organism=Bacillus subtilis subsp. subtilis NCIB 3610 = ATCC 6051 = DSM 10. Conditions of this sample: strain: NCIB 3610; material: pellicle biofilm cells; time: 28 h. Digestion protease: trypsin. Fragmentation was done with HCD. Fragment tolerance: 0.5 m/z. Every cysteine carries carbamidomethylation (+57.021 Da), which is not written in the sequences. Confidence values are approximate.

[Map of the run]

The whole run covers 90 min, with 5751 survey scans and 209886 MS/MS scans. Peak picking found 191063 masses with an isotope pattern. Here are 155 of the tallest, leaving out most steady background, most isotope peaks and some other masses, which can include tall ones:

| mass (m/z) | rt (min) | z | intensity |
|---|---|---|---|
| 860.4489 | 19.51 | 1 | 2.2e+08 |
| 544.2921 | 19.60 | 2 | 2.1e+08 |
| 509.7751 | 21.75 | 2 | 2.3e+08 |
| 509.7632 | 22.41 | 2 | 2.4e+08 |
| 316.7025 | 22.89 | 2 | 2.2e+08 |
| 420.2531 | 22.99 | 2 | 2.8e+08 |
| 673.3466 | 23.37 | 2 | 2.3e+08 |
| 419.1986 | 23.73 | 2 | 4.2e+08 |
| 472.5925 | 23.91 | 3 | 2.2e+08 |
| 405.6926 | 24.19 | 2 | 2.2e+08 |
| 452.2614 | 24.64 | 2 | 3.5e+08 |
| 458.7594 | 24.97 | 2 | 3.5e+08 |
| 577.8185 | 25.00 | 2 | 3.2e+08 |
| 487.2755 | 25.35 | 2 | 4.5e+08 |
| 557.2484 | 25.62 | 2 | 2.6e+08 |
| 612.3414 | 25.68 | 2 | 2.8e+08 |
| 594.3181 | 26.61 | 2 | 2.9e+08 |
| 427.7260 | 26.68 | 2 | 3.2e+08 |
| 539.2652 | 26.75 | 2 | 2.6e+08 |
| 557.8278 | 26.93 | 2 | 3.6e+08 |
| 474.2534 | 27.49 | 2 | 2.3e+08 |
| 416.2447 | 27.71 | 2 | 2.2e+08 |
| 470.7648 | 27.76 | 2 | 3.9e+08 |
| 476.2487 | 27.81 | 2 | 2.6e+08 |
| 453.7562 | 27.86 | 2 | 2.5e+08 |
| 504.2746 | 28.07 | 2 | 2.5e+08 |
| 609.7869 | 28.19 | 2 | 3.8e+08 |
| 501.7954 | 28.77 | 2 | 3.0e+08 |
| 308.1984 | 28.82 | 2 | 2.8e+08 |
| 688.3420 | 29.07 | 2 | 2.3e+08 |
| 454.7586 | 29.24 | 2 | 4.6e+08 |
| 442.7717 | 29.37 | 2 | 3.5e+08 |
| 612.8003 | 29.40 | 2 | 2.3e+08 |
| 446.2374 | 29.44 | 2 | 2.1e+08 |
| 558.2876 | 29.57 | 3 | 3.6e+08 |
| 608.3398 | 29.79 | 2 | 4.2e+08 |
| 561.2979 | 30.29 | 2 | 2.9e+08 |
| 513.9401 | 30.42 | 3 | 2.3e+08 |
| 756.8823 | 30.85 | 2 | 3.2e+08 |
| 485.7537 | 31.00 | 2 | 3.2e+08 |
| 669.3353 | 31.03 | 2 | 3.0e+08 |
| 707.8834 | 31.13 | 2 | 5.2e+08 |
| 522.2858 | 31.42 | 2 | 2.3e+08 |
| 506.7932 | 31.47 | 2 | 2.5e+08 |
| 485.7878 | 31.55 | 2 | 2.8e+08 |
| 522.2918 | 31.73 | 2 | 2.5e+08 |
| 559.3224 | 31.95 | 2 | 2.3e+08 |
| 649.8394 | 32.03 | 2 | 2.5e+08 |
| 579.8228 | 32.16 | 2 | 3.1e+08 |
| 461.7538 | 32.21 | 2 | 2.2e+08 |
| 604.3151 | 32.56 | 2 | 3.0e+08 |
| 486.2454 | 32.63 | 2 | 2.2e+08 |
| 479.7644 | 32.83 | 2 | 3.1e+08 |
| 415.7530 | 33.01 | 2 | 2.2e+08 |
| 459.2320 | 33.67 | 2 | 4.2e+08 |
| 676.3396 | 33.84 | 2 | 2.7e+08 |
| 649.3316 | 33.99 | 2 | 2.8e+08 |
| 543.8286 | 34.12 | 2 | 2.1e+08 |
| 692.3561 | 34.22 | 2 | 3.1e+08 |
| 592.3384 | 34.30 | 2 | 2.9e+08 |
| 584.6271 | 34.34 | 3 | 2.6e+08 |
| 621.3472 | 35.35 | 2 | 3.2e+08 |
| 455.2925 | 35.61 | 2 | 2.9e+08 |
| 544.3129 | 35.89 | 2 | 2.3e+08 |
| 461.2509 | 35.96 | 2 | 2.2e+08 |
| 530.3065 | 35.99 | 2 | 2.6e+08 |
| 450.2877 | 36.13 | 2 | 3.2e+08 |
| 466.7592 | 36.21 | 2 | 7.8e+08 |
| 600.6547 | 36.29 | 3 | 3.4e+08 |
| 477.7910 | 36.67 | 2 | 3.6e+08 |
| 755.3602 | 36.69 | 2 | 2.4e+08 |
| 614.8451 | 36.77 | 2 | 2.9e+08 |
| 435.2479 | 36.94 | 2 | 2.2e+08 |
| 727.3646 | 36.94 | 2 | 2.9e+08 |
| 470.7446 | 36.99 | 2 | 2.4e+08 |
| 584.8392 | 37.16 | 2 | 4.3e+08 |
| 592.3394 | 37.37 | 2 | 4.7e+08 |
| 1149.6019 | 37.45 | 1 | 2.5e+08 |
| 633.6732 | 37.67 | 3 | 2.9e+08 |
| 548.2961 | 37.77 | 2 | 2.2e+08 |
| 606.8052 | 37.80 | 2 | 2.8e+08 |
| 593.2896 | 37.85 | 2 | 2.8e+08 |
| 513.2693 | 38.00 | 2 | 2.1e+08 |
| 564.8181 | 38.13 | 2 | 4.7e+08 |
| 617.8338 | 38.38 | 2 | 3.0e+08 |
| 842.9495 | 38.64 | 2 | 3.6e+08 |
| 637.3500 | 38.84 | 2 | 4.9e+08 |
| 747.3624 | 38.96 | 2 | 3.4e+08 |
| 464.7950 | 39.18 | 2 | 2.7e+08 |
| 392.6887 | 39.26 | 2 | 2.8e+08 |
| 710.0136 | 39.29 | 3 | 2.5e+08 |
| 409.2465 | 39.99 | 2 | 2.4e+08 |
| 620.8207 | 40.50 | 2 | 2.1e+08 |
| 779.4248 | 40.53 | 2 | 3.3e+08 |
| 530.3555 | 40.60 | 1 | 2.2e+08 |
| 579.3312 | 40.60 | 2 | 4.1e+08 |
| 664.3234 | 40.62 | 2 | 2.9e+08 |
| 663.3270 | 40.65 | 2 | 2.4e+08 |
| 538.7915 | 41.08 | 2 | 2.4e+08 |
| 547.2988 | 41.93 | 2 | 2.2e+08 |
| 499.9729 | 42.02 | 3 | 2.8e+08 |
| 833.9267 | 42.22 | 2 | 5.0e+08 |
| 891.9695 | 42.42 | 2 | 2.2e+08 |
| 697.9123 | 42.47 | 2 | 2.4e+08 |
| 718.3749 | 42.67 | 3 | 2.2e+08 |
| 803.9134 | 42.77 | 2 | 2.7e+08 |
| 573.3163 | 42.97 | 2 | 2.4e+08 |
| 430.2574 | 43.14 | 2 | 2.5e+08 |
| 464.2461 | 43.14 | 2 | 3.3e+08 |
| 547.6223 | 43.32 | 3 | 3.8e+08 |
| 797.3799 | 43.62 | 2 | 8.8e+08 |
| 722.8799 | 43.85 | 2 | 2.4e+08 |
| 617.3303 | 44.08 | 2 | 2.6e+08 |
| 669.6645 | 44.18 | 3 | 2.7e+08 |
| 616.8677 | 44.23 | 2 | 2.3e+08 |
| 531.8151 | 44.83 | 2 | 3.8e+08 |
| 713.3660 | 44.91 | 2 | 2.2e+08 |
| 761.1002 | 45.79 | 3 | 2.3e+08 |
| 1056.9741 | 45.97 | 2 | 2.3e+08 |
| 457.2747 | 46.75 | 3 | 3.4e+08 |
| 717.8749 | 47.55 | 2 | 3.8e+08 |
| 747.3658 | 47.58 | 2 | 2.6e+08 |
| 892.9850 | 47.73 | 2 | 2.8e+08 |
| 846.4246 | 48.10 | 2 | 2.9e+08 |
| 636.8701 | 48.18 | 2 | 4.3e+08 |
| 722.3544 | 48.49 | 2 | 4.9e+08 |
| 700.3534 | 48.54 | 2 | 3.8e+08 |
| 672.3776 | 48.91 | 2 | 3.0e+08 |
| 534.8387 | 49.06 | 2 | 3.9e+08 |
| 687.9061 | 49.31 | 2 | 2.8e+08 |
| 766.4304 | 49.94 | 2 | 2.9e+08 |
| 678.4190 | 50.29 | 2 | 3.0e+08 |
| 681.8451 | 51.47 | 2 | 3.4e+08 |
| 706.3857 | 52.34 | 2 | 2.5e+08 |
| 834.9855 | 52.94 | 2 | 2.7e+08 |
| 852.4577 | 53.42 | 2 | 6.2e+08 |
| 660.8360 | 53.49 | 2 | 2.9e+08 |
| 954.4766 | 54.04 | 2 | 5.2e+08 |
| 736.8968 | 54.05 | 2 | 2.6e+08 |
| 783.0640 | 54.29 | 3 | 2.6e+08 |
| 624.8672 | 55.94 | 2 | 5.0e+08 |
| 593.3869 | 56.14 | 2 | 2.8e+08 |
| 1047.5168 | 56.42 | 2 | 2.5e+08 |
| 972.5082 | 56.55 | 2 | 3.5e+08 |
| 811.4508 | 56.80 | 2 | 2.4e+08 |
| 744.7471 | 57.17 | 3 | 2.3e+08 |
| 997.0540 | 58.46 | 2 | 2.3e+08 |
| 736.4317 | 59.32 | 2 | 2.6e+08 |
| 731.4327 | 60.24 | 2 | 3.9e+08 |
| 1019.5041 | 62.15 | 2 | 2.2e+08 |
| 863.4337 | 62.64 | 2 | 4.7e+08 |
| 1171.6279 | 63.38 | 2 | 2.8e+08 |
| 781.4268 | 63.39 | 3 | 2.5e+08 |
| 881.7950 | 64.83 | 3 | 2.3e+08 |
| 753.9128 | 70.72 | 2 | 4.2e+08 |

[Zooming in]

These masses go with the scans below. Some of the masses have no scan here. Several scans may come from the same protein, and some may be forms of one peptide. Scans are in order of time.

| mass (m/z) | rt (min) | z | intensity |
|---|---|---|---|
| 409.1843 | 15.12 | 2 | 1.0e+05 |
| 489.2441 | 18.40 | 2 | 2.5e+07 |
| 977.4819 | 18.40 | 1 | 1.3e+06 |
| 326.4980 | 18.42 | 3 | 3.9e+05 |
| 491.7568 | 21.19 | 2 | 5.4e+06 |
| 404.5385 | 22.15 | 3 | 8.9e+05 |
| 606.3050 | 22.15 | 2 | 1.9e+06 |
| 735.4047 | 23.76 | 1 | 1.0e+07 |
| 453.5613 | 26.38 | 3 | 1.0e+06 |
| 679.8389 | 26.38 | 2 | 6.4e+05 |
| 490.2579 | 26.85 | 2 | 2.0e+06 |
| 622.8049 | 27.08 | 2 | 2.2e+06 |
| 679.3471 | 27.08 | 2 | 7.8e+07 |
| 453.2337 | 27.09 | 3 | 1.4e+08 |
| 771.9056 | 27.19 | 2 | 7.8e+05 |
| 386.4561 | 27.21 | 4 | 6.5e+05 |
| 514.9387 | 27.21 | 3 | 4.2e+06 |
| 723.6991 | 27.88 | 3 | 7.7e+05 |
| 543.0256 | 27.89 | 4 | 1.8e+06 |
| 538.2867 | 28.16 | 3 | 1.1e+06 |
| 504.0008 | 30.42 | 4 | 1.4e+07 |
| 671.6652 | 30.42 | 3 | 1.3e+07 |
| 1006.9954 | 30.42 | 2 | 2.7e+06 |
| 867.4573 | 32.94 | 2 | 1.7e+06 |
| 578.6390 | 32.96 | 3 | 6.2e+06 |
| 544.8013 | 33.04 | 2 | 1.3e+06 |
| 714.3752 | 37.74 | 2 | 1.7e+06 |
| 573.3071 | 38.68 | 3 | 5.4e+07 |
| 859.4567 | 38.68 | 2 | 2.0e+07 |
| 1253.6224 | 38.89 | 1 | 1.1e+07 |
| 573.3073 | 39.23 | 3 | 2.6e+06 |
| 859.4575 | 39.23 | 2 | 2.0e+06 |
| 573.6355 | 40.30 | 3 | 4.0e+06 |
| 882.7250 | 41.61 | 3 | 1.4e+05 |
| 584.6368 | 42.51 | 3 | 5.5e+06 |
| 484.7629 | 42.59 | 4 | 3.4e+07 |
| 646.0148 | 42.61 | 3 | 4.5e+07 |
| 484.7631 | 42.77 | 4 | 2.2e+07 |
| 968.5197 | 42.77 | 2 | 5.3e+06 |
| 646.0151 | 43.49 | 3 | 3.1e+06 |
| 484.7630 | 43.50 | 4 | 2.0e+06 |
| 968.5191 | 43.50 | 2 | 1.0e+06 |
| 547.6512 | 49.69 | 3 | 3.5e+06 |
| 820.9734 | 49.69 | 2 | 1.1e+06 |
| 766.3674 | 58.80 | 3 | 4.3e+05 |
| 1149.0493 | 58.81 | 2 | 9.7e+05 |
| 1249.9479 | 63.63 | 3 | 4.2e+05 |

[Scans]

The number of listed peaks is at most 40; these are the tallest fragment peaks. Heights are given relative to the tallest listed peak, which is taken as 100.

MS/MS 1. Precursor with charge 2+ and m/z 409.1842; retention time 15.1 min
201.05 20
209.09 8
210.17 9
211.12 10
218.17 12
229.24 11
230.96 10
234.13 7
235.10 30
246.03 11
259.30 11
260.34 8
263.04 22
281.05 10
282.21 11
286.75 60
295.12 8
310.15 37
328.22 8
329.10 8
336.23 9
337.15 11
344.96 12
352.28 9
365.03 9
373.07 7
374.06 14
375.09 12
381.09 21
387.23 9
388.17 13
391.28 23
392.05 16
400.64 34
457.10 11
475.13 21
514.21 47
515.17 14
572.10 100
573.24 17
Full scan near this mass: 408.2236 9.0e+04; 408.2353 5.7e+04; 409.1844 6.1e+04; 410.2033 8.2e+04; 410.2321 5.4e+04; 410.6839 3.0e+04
Assignment: MNPGQDR - 0.30
Protein: Cell division protein DivIB (divIB, P16655), if the peptide is right
Explained peaks:
ion	m/z
a2	218.17
b2	246.03
y5(2+)	286.75
y4	475.13
y5	572.10
y5 13C	573.24

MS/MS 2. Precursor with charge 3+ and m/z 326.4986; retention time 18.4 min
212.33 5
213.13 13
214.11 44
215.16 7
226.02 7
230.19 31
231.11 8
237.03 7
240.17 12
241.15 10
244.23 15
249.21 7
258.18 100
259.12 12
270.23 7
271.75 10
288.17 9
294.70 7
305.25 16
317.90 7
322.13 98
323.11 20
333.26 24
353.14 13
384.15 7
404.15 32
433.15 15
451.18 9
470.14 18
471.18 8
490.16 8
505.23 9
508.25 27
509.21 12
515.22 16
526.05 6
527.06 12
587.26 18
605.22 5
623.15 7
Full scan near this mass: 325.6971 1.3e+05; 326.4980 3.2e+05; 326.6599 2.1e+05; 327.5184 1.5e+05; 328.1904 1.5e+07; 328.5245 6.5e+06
Assignment: RTPDGEFR - 0.98
Protein: Putative septation protein SpoVG (spoVG, A0A0D5D0V4)
Explained peaks:
ion	m/z
a2	230.19
b2	258.18
y2	322.13
y3-H2O	433.15
y3	451.18
b4	470.14
b4 13C	471.18
y4	508.25
y5-H2O	605.22
y5	623.15

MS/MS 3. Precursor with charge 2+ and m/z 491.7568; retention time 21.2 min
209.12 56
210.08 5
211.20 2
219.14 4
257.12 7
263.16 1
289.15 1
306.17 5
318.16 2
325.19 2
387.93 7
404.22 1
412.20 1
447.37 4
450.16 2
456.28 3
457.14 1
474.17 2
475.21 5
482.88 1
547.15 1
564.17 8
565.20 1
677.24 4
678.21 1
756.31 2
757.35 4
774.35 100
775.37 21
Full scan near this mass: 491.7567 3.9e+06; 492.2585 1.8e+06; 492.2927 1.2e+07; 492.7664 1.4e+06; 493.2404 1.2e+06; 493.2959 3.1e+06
Assignment: AHPINSSTR - 0.99
Protein: Putative septation protein SpoVG (spoVG, A0A0D5D0V4)
Explained peaks:
ion	m/z
b2	209.12
b3	306.17
y7(2+)	387.93
y4	450.16
y8(2+)	456.28
y5	564.17
y5 13C	565.20
y6	677.24
y6 13C	678.21
y7-H2O	756.31
y7-NH3	757.35
y7	774.35
y7 13C	775.37

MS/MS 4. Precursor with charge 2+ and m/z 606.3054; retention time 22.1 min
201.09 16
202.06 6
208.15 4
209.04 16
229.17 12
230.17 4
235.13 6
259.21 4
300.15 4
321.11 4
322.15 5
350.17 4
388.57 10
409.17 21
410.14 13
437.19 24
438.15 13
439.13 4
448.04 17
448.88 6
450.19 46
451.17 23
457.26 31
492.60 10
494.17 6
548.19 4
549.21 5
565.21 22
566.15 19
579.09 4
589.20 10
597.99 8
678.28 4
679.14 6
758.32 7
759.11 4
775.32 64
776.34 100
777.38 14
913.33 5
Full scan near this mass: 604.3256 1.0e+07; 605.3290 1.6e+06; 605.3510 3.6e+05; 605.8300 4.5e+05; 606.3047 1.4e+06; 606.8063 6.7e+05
Assignment: DIAHPIN[Deamidated]SSTR - 0.95
Protein: Putative septation protein SpoVG (spoVG, A0A0D5D0V4)
Explained peaks:
ion	m/z
a2	201.09
b2	229.17
b3	300.15
a4	409.17
b4	437.19
y4	450.19
y5-NH3	548.19
y5	565.21
y6	678.28
y7-NH3	758.32
y7	775.32

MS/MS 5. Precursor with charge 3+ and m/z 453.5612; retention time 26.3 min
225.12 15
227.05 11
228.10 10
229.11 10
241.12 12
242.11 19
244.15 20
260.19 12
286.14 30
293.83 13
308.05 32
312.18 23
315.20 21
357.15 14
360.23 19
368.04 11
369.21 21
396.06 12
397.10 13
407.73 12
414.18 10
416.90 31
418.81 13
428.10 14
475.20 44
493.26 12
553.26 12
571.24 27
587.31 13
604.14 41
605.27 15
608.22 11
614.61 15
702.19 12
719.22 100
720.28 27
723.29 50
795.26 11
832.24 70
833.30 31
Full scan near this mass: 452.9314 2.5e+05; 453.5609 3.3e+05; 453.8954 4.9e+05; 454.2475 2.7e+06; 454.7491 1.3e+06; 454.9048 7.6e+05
Assignment: IQDAVLN[Deamidated]EYHR - 0.95
Protein: Putative septation protein SpoVG (spoVG, A0A0D5D0V4)
Explained peaks:
ion	m/z
b2	242.11
y2	312.18
b3	357.15
y5(2+)	360.23
b7-H2O(2+)	369.21
y6(2+)	416.90
b4	428.10
y3	475.20
y4	604.14
y4 13C	605.27
y5-NH3	702.19
y5	719.22
y5 13C	720.28
y6	832.24
y6 13C	833.30

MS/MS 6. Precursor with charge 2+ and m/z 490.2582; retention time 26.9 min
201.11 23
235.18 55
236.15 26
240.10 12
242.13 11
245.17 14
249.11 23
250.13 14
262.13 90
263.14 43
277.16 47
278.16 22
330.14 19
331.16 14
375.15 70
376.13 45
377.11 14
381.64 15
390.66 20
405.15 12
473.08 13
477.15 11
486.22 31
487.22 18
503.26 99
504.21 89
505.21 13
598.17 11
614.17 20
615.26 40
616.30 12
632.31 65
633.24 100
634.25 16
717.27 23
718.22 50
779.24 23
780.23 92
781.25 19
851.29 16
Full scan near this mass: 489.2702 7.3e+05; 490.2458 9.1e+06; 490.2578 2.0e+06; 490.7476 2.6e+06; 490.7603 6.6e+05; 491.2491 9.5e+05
Assignment: YVAGIVDDK - 0.95
Protein: Cell division protein ZapA (zapA, P94542)
Explained peaks:
ion	m/z
a2	235.18
b2-H2O or y2-NH3	245.17
y2	262.13
b5-H2O	486.22
y7	717.27
b7	718.22

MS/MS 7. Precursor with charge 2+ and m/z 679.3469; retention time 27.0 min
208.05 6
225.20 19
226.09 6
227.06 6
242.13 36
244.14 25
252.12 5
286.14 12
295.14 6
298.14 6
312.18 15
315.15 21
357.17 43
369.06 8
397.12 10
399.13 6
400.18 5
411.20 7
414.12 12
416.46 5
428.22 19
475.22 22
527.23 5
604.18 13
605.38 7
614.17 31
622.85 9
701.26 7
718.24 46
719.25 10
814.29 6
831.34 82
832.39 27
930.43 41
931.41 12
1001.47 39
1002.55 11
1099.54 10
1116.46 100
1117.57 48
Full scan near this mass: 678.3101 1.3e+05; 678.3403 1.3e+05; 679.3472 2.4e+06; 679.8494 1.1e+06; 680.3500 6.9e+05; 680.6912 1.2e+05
Against scan 5, this peptide measures about 0.98 Da lighter. Recurring here: that scan's b2, b3, b4, y2, y3, y4 and y6(2+).
Assignment: IQDAVLNEYHR - 0.99
Protein: Putative septation protein SpoVG (spoVG, A0A0D5D0V4)
Explained peaks:
ion	m/z
b2-NH3	225.20
b2	242.13
y2-NH3	295.14
y2	312.18
b3	357.17
b4-NH3	411.20
y6(2+)	416.46
b4	428.22
y3	475.22
b5	527.23
y4	604.18
y4 13C	605.38
y10(2+)	622.85
y5-NH3	701.26
y5	718.24
y5 13C	719.25
y6-NH3	814.29
y6	831.34
y6 13C	832.39
y7	930.43
y7 13C	931.41
y8	1001.47
y8 13C	1002.55
y9-NH3	1099.54
y9	1116.46
y9 13C	1117.57

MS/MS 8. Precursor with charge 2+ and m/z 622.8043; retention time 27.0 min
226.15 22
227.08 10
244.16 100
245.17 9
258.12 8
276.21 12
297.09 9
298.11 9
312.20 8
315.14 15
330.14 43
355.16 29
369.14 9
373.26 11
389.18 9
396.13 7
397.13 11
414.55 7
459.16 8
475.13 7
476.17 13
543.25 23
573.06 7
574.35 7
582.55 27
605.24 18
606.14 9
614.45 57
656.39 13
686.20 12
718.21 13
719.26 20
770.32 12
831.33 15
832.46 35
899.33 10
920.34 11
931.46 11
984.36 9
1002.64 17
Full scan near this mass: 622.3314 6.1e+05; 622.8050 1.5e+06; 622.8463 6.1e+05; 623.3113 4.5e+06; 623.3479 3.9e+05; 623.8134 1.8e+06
Against scan 7, the neutral mass is about 113.09 Da lighter. The two peak together, so the shorter may have broken off the longer in the ion source. Shared peaks include scan 7's y2, y3, y5 and y6. Moved by the same mass: that scan's b3 to 244.16 (b2 here), b4 to 315.14 (b3 here).
Assignment: QDAVLNEYHR - 0.99
Protein: Putative septation protein SpoVG (spoVG, A0A0D5D0V4)
Explained peaks:
ion	m/z
b2-H2O	226.15
b2	244.16
b3-H2O	297.09
y2	312.20
b3	315.14
b4-H2O	396.13
b4-NH3	397.13
y3	475.13
y5	718.21
b7	770.32
y6	831.33
y8-NH3	984.36

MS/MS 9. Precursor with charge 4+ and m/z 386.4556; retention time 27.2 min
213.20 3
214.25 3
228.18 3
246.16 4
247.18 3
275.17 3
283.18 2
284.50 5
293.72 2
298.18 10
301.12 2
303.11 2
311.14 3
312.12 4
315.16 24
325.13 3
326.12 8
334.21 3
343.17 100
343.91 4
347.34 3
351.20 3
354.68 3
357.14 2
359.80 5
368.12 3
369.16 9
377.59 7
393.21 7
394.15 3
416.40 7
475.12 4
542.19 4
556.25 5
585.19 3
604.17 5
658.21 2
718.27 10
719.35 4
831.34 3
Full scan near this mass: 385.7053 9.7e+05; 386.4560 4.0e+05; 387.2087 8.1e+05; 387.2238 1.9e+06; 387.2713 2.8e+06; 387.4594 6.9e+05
Against scan 7, this peptide measures about 185.11 Da heavier. The peaks in common include that scan's y2, y3, y4, y5 and y6. Shifted by that mass: that scan's b3 to 542.19 (b5 here).
Assignment: GKIQDAVLNEYHR - 0.99
Protein: Putative septation protein SpoVG (spoVG, A0A0D5D0V4)
Explained peaks:
ion	m/z
b6-H2O(2+)	298.18
y2	312.12
y3	475.12
b5	542.19
y4	604.17
y5	718.27
y5 13C	719.35
y6	831.34

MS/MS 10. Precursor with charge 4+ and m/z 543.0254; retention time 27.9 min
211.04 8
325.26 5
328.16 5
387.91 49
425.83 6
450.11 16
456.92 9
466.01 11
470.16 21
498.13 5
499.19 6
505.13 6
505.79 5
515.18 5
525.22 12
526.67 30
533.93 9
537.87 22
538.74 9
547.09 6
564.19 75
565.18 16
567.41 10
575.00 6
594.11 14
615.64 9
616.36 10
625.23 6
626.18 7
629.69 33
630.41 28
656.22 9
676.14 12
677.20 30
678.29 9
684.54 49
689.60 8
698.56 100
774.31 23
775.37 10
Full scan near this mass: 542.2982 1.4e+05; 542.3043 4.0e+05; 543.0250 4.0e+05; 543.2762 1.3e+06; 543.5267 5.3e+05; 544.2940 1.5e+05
Compared with scan 3, this peptide measures about 1186.57 Da heavier. The peaks in common include scan 3's y4, y5, y6, y7 and y7(2+).
Assignment: RTPDGEFRDIAHPINSSTR - 0.99
Protein: Putative septation protein SpoVG (spoVG, A0A0D5D0V4)
Explained peaks:
ion	m/z
y7(2+)	387.91
y4	450.11
b12(3+)	466.01
b4	470.16
b9(2+)	537.87
y5-NH3	547.09
y5	564.19
y5 13C	565.18
y15(3+)	567.41
b10(2+)	594.11
b11(2+)	629.69
b6	656.22
y6	677.20
y6 13C	678.29
b12(2+)	698.56
y7	774.31
y7 13C	775.37

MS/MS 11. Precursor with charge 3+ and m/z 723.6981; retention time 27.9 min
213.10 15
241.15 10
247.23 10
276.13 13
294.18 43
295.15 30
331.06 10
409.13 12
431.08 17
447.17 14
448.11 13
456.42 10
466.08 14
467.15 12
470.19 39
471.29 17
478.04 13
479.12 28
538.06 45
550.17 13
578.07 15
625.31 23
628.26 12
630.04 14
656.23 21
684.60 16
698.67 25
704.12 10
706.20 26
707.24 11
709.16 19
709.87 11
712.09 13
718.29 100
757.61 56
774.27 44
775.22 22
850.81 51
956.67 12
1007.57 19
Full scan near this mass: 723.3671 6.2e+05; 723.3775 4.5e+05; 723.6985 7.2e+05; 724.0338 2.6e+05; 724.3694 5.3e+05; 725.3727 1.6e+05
The same neutral mass as scan 10, in a different charge state and at about the same time. The peaks in common include scan 10's b4, b6, b9(2+), b11(2+), b12(2+), b12(3+) and y7.
Assignment: RTPDGEFRDIAHPINSSTR - 0.90
Protein: Putative septation protein SpoVG (spoVG, A0A0D5D0V4)
Explained peaks:
ion	m/z
b2-NH3	241.15
y2	276.13
y8(2+) or y12(3+)	456.42
b12(3+)	466.08
b4	470.19
b4 13C	471.29
b9(2+)	538.06
a6	628.26
b11(2+)	630.04
b6	656.23
b12(2+)	698.67
y13(2+)	757.61
y7	774.27
y7 13C	775.22
y15(2+)	850.81
y17(2+)	956.67

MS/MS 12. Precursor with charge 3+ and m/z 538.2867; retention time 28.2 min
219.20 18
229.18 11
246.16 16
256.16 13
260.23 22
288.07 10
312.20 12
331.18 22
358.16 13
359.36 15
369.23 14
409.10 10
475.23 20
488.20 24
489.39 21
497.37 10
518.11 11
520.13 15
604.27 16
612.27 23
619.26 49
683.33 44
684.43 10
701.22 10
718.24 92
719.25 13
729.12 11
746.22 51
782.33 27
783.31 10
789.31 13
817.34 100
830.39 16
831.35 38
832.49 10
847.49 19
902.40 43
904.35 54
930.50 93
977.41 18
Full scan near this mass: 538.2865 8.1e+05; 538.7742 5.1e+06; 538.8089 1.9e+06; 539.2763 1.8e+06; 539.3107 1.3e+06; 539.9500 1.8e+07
Compared with scan 9, this peptide measures about 70.04 Da heavier. The peaks in common include that scan's y2, y3, y4, y5 and y6. Moved by the same mass: that scan's b5 to 612.27.
Assignment: GK[Butyryl]IQDAVLNEYHR - 0.85
Protein: Putative septation protein SpoVG (spoVG, A0A0D5D0V4)
Explained peaks:
ion	m/z
b2	256.16
y2	312.20
b3	369.23
y3	475.23
b4	497.37
y4	604.27
b5	612.27
b6	683.33
b6 13C	684.43
y5-NH3	701.22
y5	718.24
y5 13C	719.25
b7	782.33
b7 13C	783.31
y6	831.35
y6 13C	832.49
y7	930.50

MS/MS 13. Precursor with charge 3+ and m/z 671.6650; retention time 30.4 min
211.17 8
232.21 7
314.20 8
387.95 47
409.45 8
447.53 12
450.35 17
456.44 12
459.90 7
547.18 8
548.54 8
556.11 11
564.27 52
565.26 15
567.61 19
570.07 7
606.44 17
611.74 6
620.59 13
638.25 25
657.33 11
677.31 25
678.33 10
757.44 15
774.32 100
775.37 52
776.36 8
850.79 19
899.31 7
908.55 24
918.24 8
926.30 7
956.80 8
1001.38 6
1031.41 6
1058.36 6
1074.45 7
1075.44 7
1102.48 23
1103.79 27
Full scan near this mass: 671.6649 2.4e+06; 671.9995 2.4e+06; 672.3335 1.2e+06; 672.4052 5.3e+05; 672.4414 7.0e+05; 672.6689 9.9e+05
Relative to scan 11, this peptide measures about 156.10 Da lighter. Recurring here: that scan's y7, y15(2+) and y17(2+). Moved by the same mass, divided by the ion's charge: scan 11's b4 to 314.20 (b3 here), b9(2+) to 459.90 (b8(2+) here), b12(2+) to 620.59 (b11(2+) here).
Assignment: TPDGEFRDIAHPINSSTR - 0.99
Protein: Putative septation protein SpoVG (spoVG, A0A0D5D0V4)
Explained peaks:
ion	m/z
b3	314.20
y7(2+)	387.95
y4	450.35
y8(2+) or y12(3+)	456.44
b8(2+)	459.90
y5-NH3	547.18
y10(2+) or y14(3+)	548.54
y5	564.27
y5 13C	565.26
y15(3+)	567.61
b11(2+)	620.59
y17(3+)	638.25
y6	677.31
y6 13C	678.33
y13(2+) or y7-NH3	757.44
y7	774.32
y7 13C	775.37
y15(2+)	850.79
b8	918.24
y17(2+)	956.80
b9	1031.41
b10	1102.48

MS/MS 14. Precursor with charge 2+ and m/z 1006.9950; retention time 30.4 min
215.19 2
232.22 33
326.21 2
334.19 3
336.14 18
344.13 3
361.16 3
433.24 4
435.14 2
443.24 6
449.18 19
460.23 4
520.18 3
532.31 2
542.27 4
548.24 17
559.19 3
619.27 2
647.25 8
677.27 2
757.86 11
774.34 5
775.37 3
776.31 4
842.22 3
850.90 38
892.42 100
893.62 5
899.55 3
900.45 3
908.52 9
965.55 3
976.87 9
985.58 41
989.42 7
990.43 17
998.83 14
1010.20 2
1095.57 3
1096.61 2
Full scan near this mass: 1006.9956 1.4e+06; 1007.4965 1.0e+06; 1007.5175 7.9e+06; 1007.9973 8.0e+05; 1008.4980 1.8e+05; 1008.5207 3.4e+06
Same neutral mass as scan 13, at another charge and at about the same time. Recurring here: that scan's y6, y7 and y15(2+).
Assignment: TPDGEFRDIAHPINSSTR - 0.90
Protein: Putative septation protein SpoVG (spoVG, A0A0D5D0V4)
Explained peaks:
ion	m/z
y4-NH3	433.24
y10(2+)	548.24
a6	619.27
b6	647.25
y6	677.27
y13(2+)	757.86
y7	774.34
y15(2+)	850.90
b8-H2O	900.45
y9-NH3	965.55
parent-NH3(2+)	998.83
y10	1095.57
y10 13C	1096.61

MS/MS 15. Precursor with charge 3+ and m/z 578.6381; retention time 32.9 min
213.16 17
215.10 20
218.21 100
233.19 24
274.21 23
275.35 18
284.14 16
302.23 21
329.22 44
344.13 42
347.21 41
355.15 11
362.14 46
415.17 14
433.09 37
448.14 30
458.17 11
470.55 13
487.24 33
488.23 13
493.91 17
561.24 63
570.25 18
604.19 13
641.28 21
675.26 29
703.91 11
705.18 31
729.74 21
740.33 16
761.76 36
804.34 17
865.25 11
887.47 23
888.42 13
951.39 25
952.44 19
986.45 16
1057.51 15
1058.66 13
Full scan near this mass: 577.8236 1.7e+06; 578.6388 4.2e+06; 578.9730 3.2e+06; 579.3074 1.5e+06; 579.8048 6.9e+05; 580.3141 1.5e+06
Assignment: VIDGNNGLFVAM[Oxidation]PSKR - 0.99
Protein: Putative septation protein SpoVG (spoVG, A0A0D5D0V4)
Explained peaks:
ion	m/z
b2	213.16
y4	487.24
y4 13C	488.23
y10(2+)	561.24
y12(2+)	675.26
y13(2+)	703.91
y6	705.18
y14(2+)	761.76
y7	804.34
y8	951.39
y8 13C	952.44

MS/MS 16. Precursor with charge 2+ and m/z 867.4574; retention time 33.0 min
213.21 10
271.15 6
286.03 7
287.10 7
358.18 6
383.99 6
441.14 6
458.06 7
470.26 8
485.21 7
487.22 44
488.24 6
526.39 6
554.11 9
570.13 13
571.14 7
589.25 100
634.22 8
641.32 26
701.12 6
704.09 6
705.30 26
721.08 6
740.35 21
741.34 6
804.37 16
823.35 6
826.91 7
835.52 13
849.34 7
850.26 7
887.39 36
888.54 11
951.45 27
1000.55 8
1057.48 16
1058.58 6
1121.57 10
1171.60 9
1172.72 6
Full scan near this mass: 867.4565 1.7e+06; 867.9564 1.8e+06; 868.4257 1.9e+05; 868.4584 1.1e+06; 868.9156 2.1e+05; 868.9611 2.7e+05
Same neutral mass as scan 15, at another charge and at about the same time. Recurring here: scan 15's b2, y4, y6, y7 and y8.
Assignment: VIDGNNGLFVAM[Oxidation]PSKR - 0.99
Protein: Putative septation protein SpoVG (spoVG, A0A0D5D0V4)
Explained peaks:
ion	m/z
b2	213.21
y2-NH3	286.03
y4-NH3	470.26
y4	487.22
y4 13C	488.24
y5	634.22
y6	705.30
y7	804.37
y8	951.45
y10	1121.57

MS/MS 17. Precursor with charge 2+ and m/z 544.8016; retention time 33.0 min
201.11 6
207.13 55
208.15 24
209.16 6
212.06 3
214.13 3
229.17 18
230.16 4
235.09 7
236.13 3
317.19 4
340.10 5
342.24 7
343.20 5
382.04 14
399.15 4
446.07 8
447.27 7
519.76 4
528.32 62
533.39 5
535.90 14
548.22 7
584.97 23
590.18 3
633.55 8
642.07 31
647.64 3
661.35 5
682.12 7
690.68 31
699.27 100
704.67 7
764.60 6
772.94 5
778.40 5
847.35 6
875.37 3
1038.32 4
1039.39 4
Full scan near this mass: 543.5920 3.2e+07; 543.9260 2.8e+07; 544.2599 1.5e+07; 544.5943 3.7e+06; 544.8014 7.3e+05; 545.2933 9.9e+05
Assignment: QLDALSNSLK - 0.65
Protein: Cell division protein DivIB (divIB, P16655), if the peptide is right
Explained peaks:
ion	m/z
a2	214.13
b3-NH3	340.10
parent-H2O(2+)	535.90
y5	548.22
y6	661.35
y8	847.35

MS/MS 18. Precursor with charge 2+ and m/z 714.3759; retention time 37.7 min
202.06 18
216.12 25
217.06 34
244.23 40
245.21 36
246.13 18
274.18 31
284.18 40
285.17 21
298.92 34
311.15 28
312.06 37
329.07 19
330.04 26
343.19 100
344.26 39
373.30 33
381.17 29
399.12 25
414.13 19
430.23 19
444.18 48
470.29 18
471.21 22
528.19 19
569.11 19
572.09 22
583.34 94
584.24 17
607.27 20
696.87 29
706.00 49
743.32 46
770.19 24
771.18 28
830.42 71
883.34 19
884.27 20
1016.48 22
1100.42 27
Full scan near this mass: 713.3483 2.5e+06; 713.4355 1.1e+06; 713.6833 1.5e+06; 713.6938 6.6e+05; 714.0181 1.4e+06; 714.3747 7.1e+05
Assignment: QSISEIYYTPVK - 0.99
Protein: Cell division protein DivIB (divIB, P16655)
Explained peaks:
ion	m/z
b2	216.12
b3-H2O	311.15
b3-NH3	312.06
b3	329.07
y3	343.19
b4-NH3	399.12
y4	444.18
b5-NH3	528.19
y5	607.27
y6	770.19
y7	883.34

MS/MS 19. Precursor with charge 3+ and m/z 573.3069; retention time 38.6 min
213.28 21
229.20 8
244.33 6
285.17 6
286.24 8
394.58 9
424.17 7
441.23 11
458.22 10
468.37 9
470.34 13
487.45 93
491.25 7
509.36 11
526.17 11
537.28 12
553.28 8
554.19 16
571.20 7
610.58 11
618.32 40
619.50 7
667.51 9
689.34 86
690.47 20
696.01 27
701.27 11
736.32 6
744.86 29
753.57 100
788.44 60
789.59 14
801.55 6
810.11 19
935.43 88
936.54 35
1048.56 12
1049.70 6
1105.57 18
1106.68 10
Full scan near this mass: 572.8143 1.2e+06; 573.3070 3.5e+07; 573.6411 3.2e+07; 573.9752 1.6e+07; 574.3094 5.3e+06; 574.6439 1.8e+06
Relative to scan 15, the neutral mass is about 15.99 Da lighter. Recurring here: scan 15's b2 and y4. Moved by the same mass, divided by the ion's charge: scan 15's y6 to 689.34, y7 to 788.44, y8 to 935.43, y10(2+) to 553.28, y12(2+) to 667.51.
Assignment: VIDGNNGLFVAMPSKR - 0.99
Protein: Putative septation protein SpoVG (spoVG, A0A0D5D0V4)
Explained peaks:
ion	m/z
b2	213.28
y4(2+)	244.33
y2-H2O	285.17
y2-NH3	286.24
y8(2+)	468.37
y4-NH3	470.34
y4	487.45
y10(2+)	553.28
y11(2+)	610.58
y5	618.32
y5 13C	619.50
y12(2+)	667.51
y6	689.34
y6 13C	690.47
y13(2+)	696.01
y14-NH3(2+) or y14-H2O(2+)	744.86
y14(2+)	753.57
y7	788.44
y7 13C	789.59
y15(2+)	810.11
y8	935.43
y8 13C	936.54
y9	1048.56
y9 13C	1049.70
y10	1105.57
y10 13C	1106.68

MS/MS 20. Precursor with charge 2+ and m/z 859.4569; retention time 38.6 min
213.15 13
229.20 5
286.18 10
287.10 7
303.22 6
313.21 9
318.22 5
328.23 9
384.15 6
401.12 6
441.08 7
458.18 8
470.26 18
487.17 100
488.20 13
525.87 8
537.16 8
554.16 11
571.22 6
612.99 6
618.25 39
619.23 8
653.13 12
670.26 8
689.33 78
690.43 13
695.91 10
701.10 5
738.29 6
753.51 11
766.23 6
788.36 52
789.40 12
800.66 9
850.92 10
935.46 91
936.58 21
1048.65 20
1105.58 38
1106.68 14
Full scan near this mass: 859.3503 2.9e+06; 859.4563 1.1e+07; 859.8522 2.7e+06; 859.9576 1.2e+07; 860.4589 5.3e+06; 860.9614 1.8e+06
Same neutral mass as scan 19, in a different charge state and at about the same time. The peaks in common include that scan's y5, y6, y7, y8, y9, y10, y13(2+) and y14(2+).
Assignment: VIDGNNGLFVAMPSKR - 0.99
Protein: Putative septation protein SpoVG (spoVG, A0A0D5D0V4)
Explained peaks:
ion	m/z
b2	213.15
y2-NH3	286.18
y2	303.22
b3	328.23
y4-NH3	470.26
y4	487.17
y4 13C	488.20
y5	618.25
y5 13C	619.23
b7-NH3	653.13
b7	670.26
y6	689.33
y6 13C	690.43
y13(2+)	695.91
y14(2+)	753.51
b8-NH3	766.23
y7	788.36
y7 13C	789.40
y8	935.46
y8 13C	936.58
y9	1048.65
y10	1105.58
y10 13C	1106.68

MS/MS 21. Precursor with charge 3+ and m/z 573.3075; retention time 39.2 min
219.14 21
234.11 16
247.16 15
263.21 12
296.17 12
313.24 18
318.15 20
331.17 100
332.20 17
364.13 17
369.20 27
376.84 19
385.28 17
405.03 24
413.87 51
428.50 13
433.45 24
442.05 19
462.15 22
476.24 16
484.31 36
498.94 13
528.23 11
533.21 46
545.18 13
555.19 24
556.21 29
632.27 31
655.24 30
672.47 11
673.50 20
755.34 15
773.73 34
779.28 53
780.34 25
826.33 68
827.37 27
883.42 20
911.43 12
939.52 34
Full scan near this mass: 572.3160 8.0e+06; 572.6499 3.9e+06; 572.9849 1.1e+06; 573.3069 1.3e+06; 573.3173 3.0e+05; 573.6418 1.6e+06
Assignment: RVIDGNNGLFVAMPSK - 0.99
Protein: Putative septation protein SpoVG (spoVG, A0A0D5D0V4)
Explained peaks:
ion	m/z
y2	234.11
y3	331.17
b3	369.20
b7(2+)	385.28
b8(2+)	413.87
y4	462.15
b4	484.31
y5	533.21
y6	632.27
b6	655.24
y7	779.28
y7 13C	780.34
b8	826.33
b8 13C	827.37
b9	939.52

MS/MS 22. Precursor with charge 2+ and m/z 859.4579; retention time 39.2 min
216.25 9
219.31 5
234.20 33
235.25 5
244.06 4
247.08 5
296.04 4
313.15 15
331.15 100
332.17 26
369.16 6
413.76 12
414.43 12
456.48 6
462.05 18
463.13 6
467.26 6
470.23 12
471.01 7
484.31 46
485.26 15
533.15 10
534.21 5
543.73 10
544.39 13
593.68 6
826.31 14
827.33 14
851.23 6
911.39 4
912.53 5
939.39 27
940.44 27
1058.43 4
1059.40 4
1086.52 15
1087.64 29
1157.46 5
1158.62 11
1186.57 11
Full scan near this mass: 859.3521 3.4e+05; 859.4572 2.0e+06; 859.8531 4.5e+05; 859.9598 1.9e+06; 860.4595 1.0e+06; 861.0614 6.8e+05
Same neutral mass as scan 21, in a different charge state and at about the same time. Recurring here: scan 21's b4, b8, b8(2+), b9, y2, y3, y4 and y5.
Assignment: RVIDGNNGLFVAMPSK - 0.99
Protein: Putative septation protein SpoVG (spoVG, A0A0D5D0V4)
Explained peaks:
ion	m/z
y2	234.20
y3-H2O	313.15
y3	331.15
b3	369.16
b8(2+)	413.76
y4	462.05
y4 13C	463.13
b4-NH3	467.26
b9(2+)	470.23
b4	484.31
b4 13C	485.26
y5	533.15
b10(2+)	543.73
b8	826.31
a9	911.39
b9	939.39
a10	1058.43
b10	1086.52

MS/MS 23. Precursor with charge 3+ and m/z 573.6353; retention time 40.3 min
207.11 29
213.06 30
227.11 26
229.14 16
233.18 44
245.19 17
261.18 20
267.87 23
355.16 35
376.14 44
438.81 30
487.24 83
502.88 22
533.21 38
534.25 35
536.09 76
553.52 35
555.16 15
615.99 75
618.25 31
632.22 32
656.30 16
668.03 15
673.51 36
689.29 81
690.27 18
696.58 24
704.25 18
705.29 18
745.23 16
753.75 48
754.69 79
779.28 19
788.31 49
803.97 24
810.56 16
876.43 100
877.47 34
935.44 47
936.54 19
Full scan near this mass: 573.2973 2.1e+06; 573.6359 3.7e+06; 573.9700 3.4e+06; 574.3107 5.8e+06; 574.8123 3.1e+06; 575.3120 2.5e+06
Compared with scan 20, this peptide measures about 0.98 Da heavier. Recurring here: scan 20's b2, y4, y5, y6, y7, y8 and y14(2+).
Assignment: VIDGNN[Deamidated]GLFVAMPSKR - 0.85; VIDGN[Deamidated]NGLFVAMPSKR - 0.10
Protein: Putative septation protein SpoVG (spoVG, A0A0D5D0V4)
Explained peaks (first sequence):
ion	m/z
b2	213.06
y4	487.24
y14(3+)	502.88
y10(2+)	553.52
y5	618.25
b13-H2O(2+)	656.30
y12(2+)	668.03
y6	689.29
y6 13C	690.27
y13(2+)	696.58
y14(2+)	753.75
y7	788.31
y15(2+)	810.56
y8	935.44
y8 13C	936.54

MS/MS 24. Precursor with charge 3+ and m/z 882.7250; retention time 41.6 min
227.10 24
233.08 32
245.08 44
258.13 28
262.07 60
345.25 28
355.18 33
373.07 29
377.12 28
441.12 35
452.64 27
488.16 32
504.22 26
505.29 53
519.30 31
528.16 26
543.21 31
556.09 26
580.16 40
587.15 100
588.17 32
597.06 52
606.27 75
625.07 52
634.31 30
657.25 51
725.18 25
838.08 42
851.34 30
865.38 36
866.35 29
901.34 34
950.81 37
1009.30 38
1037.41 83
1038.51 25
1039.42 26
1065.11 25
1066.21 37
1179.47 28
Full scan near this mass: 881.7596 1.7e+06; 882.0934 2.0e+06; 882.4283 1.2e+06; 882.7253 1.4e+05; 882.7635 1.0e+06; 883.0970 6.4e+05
Assignment: MESRPYSWVALDPDCDHPLDDK - 0.90
Protein: Spore coat protein X (cotX, Q08313)
Explained peaks:
ion	m/z
a2	233.08
y2	262.07
y3	377.12
b4	504.22
b8(2+)	519.30
y5	587.15
y5 13C	588.17
y10(2+)	606.27
b7	851.34
b8	1037.41
b8 13C	1038.51
a10	1179.47

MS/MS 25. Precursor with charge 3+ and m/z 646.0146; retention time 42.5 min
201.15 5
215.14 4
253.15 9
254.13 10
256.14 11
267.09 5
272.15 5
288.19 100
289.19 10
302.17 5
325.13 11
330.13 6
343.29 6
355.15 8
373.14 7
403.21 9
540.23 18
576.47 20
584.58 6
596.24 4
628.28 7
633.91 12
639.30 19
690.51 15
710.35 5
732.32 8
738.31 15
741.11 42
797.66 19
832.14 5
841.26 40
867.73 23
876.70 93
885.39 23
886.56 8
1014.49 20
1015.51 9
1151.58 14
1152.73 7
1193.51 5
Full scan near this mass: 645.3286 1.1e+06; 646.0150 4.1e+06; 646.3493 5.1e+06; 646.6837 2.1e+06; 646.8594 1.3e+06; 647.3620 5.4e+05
Assignment: AIASITLDHEFVVHDIR - 0.99
Protein: Putative septation protein SpoVG (spoVG, A0A0D5D0V4)
Explained peaks:
ion	m/z
b3	256.14
y2	288.19
b4-H2O	325.13
b4	343.29
y3	403.21
y4	540.23
y9(2+)	576.47
y15(3+)	584.58
y10(2+)	633.91
y5	639.30
y11(2+)	690.51
y12-NH3(2+) or y12-H2O(2+)	732.32
y6	738.31
y12(2+)	741.11
y13(2+)	797.66
y14-H2O(2+)	832.14
y14(2+)	841.26
y15(2+)	876.70
y7	885.39
y7 13C	886.56
y8	1014.49
y8 13C	1015.51
y9	1151.58
y9 13C	1152.73

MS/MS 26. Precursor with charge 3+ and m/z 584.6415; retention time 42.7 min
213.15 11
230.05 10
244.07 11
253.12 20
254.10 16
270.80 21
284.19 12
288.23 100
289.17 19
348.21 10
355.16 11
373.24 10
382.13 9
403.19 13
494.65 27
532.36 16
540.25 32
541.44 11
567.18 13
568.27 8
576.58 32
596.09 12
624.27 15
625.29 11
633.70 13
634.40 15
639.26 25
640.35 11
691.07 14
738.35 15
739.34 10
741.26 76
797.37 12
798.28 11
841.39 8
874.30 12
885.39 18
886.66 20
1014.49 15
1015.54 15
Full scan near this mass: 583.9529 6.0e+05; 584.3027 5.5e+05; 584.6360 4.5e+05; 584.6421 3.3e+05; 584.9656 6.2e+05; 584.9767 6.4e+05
Against scan 25, this peptide measures about 184.12 Da lighter. Shared peaks include scan 25's y4, y5, y7, y9(2+), y10(2+), y12(2+), y13(2+) and y14(2+).
Assignment: ASITLDHEFVVHDIR - 0.99
Protein: Putative septation protein SpoVG (spoVG, A0A0D5D0V4)
Explained peaks:
ion	m/z
a3 or b5(2+)	244.07
y4(2+)	270.80
y2	288.23
b4-H2O	355.16
b4	373.24
y3	403.19
y4	540.25
y4 13C	541.44
y9(2+)	576.58
y10(2+)	633.70
y5	639.26
y5 13C	640.35
y6 or b7	738.35
y12(2+)	741.26
y13(2+)	797.37
y14(2+)	841.39
y7	885.39
y8 or b9	1014.49

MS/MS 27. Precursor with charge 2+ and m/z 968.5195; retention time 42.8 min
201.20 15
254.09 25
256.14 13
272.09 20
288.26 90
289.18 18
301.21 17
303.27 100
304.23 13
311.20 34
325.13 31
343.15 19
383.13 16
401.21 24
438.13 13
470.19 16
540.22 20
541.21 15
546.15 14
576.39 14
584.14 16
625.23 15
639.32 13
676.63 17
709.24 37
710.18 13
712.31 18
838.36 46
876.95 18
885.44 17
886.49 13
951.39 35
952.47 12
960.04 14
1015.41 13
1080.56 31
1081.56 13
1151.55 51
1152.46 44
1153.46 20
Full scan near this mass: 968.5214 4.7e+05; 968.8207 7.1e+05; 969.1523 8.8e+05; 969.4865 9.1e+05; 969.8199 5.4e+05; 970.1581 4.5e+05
The same neutral mass as scan 25, at another charge and at about the same time. Shared peaks include that scan's b4, y2, y4, y5, y7, y9, y9(2+) and y15(2+).
Assignment: AIASITLDHEFVVHDIR - 0.99
Protein: Putative septation protein SpoVG (spoVG, A0A0D5D0V4)
Explained peaks:
ion	m/z
b3	256.14
y2	288.26
b4-H2O	325.13
b4	343.15
y4	540.22
y9(2+)	576.39
y5	639.32
y15(2+)	876.95
y7	885.44
y9	1151.55
y9 13C	1152.46

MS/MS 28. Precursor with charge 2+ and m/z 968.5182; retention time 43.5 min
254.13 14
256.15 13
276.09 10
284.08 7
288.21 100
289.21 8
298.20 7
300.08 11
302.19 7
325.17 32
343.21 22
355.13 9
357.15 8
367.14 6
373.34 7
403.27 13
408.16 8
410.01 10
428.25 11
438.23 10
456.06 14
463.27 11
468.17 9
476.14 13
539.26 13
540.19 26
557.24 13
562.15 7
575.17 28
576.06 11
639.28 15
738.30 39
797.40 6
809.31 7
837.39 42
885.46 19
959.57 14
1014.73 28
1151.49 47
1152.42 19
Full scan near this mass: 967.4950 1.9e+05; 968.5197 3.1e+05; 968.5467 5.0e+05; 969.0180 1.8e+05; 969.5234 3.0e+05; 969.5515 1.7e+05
The same neutral mass as scan 25, at another charge. Shared peaks include scan 25's y3, y4, y5, y6, y7, y8, y9 and y13(2+).
Assignment: AIASITLDHEFVVHDIR - 0.99
Protein: Putative septation protein SpoVG (spoVG, A0A0D5D0V4)
Explained peaks:
ion	m/z
b3	256.15
y2	288.21
b4-H2O	325.17
b4	343.21
y3	403.27
a5	428.25
b5-H2O	438.23
b5	456.06
b6-H2O	539.26
y4	540.19
b6	557.24
y5	639.28
y6	738.30
y13(2+)	797.40
y7	885.46
parent-H2O(2+)	959.57
y8	1014.73
y9	1151.49
y9 13C	1152.42

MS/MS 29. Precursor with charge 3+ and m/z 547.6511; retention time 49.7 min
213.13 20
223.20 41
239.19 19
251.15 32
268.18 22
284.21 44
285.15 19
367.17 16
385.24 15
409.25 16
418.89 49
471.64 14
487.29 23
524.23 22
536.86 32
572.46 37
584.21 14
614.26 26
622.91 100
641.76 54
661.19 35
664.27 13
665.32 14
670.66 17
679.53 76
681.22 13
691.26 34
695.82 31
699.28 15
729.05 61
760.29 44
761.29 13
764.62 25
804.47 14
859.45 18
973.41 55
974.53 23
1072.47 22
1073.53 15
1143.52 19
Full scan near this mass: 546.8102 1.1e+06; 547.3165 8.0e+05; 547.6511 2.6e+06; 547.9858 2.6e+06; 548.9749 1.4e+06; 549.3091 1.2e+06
Assignment: LAVLTAVNVVHDYVK - 0.99
Protein: Cell division protein ZapA (zapA, P94542)
Explained peaks:
ion	m/z
b3	284.21
y3	409.25
y8(2+)	487.29
y4	524.23
y9(2+)	536.86
y10(2+)	572.46
y11-NH3(2+) or y11-H2O(2+)	614.26
y11(2+)	622.91
y5	661.19
y12(2+)	679.53
y13(2+)	729.05
y6	760.29
y6 13C	761.29
y14(2+)	764.62
y7	859.45
y8	973.41
y8 13C	974.53
y9	1072.47
y9 13C	1073.53
y10	1143.52

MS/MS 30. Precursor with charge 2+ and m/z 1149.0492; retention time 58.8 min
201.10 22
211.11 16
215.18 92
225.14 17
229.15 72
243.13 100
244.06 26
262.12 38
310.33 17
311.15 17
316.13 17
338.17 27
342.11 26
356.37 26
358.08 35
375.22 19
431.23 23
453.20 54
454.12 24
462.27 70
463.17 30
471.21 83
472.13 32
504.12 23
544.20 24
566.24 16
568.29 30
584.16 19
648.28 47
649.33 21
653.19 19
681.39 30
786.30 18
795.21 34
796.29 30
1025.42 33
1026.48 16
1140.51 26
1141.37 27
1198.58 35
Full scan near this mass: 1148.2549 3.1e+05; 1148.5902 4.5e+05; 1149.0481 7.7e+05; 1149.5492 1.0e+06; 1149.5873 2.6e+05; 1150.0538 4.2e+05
Assignment: EIIDLSDINSGDTEFWSLDK - 0.99
Protein: Cell division protein DivIB (divIB, P16655)
Explained peaks:
ion	m/z
a2	215.18
b2-H2O	225.14
b2	243.13
y2	262.12
b3-H2O	338.17
b3	356.37
y3	375.22
b4-H2O	453.20
y4	462.27
y4 13C	463.17
b4	471.21
b4 13C	472.13
b5-H2O	566.24
y5	648.28
y5 13C	649.33
b6-H2O	653.19
b7	786.30
y6	795.21
y8	1025.42
y8 13C	1026.48

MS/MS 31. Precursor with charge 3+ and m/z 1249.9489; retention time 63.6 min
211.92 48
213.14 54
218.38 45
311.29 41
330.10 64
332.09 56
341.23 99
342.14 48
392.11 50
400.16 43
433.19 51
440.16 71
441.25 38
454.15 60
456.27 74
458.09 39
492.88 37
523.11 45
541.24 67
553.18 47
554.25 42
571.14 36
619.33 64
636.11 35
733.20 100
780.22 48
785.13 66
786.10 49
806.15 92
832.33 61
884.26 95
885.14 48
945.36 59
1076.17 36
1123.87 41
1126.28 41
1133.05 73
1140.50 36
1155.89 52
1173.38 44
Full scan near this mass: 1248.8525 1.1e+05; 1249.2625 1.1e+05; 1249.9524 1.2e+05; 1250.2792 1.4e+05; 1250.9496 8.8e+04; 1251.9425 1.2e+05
Assignment: DDVYYEVLENGSVLPNEVTPDDAGPILVNWTNAK selected as M+1 - 0.75; DDVYYEVLEN[Deamidated]GSVLPNEVTPDDAGPILVNWTNAK - 0.10
Protein: Cell division protein DivIB (divIB, P16655)
Explained peaks (first sequence):
ion	m/z
b3	330.10
y3	332.09
y4	433.19
y5	619.33
y6	733.20
b6	785.13
y7	832.33
b7	884.26
b7 13C	885.14
y8	945.36
y20(2+)	1076.17
b9	1126.28
y21(2+)	1133.05

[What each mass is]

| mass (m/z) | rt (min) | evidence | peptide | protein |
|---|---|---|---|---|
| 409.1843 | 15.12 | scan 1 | MNPGQDR (only a guess) | divIB, if the peptide is right |
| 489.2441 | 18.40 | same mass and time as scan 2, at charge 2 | RTPDGEFR | spoVG |
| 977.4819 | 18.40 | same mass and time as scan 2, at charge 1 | RTPDGEFR | spoVG |
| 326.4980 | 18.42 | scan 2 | RTPDGEFR | spoVG |
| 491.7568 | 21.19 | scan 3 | AHPINSSTR | spoVG |
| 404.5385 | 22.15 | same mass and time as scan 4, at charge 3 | DIAHPIN[Deamidated]SSTR | spoVG |
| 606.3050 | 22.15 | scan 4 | DIAHPIN[Deamidated]SSTR | spoVG |
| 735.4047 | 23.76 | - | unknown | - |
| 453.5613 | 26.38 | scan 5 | IQDAVLN[Deamidated]EYHR | spoVG |
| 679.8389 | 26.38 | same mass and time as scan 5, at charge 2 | IQDAVLN[Deamidated]EYHR | spoVG |
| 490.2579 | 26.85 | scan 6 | YVAGIVDDK | zapA |
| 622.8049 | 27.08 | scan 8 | QDAVLNEYHR | spoVG |
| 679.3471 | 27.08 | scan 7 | IQDAVLNEYHR | spoVG |
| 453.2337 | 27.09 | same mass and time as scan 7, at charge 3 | IQDAVLNEYHR | spoVG |
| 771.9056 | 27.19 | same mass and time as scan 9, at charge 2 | GKIQDAVLNEYHR | spoVG |
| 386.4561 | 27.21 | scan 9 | GKIQDAVLNEYHR | spoVG |
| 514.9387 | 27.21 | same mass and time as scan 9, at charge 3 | GKIQDAVLNEYHR | spoVG |
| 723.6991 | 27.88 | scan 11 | RTPDGEFRDIAHPINSSTR | spoVG |
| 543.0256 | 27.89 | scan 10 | RTPDGEFRDIAHPINSSTR | spoVG |
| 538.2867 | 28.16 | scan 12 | GK[Butyryl]IQDAVLNEYHR | spoVG |
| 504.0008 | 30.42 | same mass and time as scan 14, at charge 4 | TPDGEFRDIAHPINSSTR | spoVG |
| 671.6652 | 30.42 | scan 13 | TPDGEFRDIAHPINSSTR | spoVG |
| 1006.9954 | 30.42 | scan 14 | TPDGEFRDIAHPINSSTR | spoVG |
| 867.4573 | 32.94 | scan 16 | VIDGNNGLFVAM[Oxidation]PSKR | spoVG |
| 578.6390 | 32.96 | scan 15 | VIDGNNGLFVAM[Oxidation]PSKR | spoVG |
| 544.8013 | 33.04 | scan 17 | QLDALSNSLK (uncertain) | divIB, if the peptide is right |
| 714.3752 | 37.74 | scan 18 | QSISEIYYTPVK | divIB |
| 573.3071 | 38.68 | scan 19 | VIDGNNGLFVAMPSKR | spoVG |
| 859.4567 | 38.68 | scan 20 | VIDGNNGLFVAMPSKR | spoVG |
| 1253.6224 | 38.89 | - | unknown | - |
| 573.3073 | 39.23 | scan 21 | RVIDGNNGLFVAMPSK | spoVG |
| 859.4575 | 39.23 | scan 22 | RVIDGNNGLFVAMPSK | spoVG |
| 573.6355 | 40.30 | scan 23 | VIDGNN[Deamidated]GLFVAMPSKR (site uncertain) | spoVG |
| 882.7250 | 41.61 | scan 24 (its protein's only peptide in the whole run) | MESRPYSWVALDPDCDHPLDDK | cotX (rests on one peptide) |
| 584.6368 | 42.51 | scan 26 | ASITLDHEFVVHDIR | spoVG |
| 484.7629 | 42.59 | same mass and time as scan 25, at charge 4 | AIASITLDHEFVVHDIR | spoVG |
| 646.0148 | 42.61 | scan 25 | AIASITLDHEFVVHDIR | spoVG |
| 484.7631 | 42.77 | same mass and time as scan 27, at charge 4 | AIASITLDHEFVVHDIR | spoVG |
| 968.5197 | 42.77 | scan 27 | AIASITLDHEFVVHDIR | spoVG |
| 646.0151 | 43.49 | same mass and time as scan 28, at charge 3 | AIASITLDHEFVVHDIR | spoVG |
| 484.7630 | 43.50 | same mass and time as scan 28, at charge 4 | AIASITLDHEFVVHDIR | spoVG |
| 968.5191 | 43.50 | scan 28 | AIASITLDHEFVVHDIR | spoVG |
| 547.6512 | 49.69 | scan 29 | LAVLTAVNVVHDYVK | zapA |
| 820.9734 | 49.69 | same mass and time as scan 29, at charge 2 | LAVLTAVNVVHDYVK | zapA |
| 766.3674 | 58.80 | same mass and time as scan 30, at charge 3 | EIIDLSDINSGDTEFWSLDK | divIB |
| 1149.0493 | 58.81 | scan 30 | EIIDLSDINSGDTEFWSLDK | divIB |
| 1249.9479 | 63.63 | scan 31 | DDVYYEVLENGSVLPNEVTPDDAGPILVNWTNAK selected as M+1 (uncertain) | divIB |

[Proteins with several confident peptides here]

- Scans 2, 3, 4, 5, 7, 8, 9, 10, 11, 12, 13, 14, 15, 16, 19, 20, 21, 22, 23, 25, 26, 27 and 28: 12 peptides of Putative septation protein SpoVG (spoVG, A0A0D5D0V4). These scans cover residues 19-82 of its 97 residues.
- Scans 6 and 29: 2 peptides of Cell division protein ZapA (zapA, P94542). These scans cover residues 31-39 and 55-69 of its 85 residues.
- Scans 18, 30 and 31: 3 peptides of Cell division protein DivIB (divIB, P16655). These scans cover residues 71-90, 132-165 and 183-194 of its 263 residues. Scans 1 and 17 may belong here too.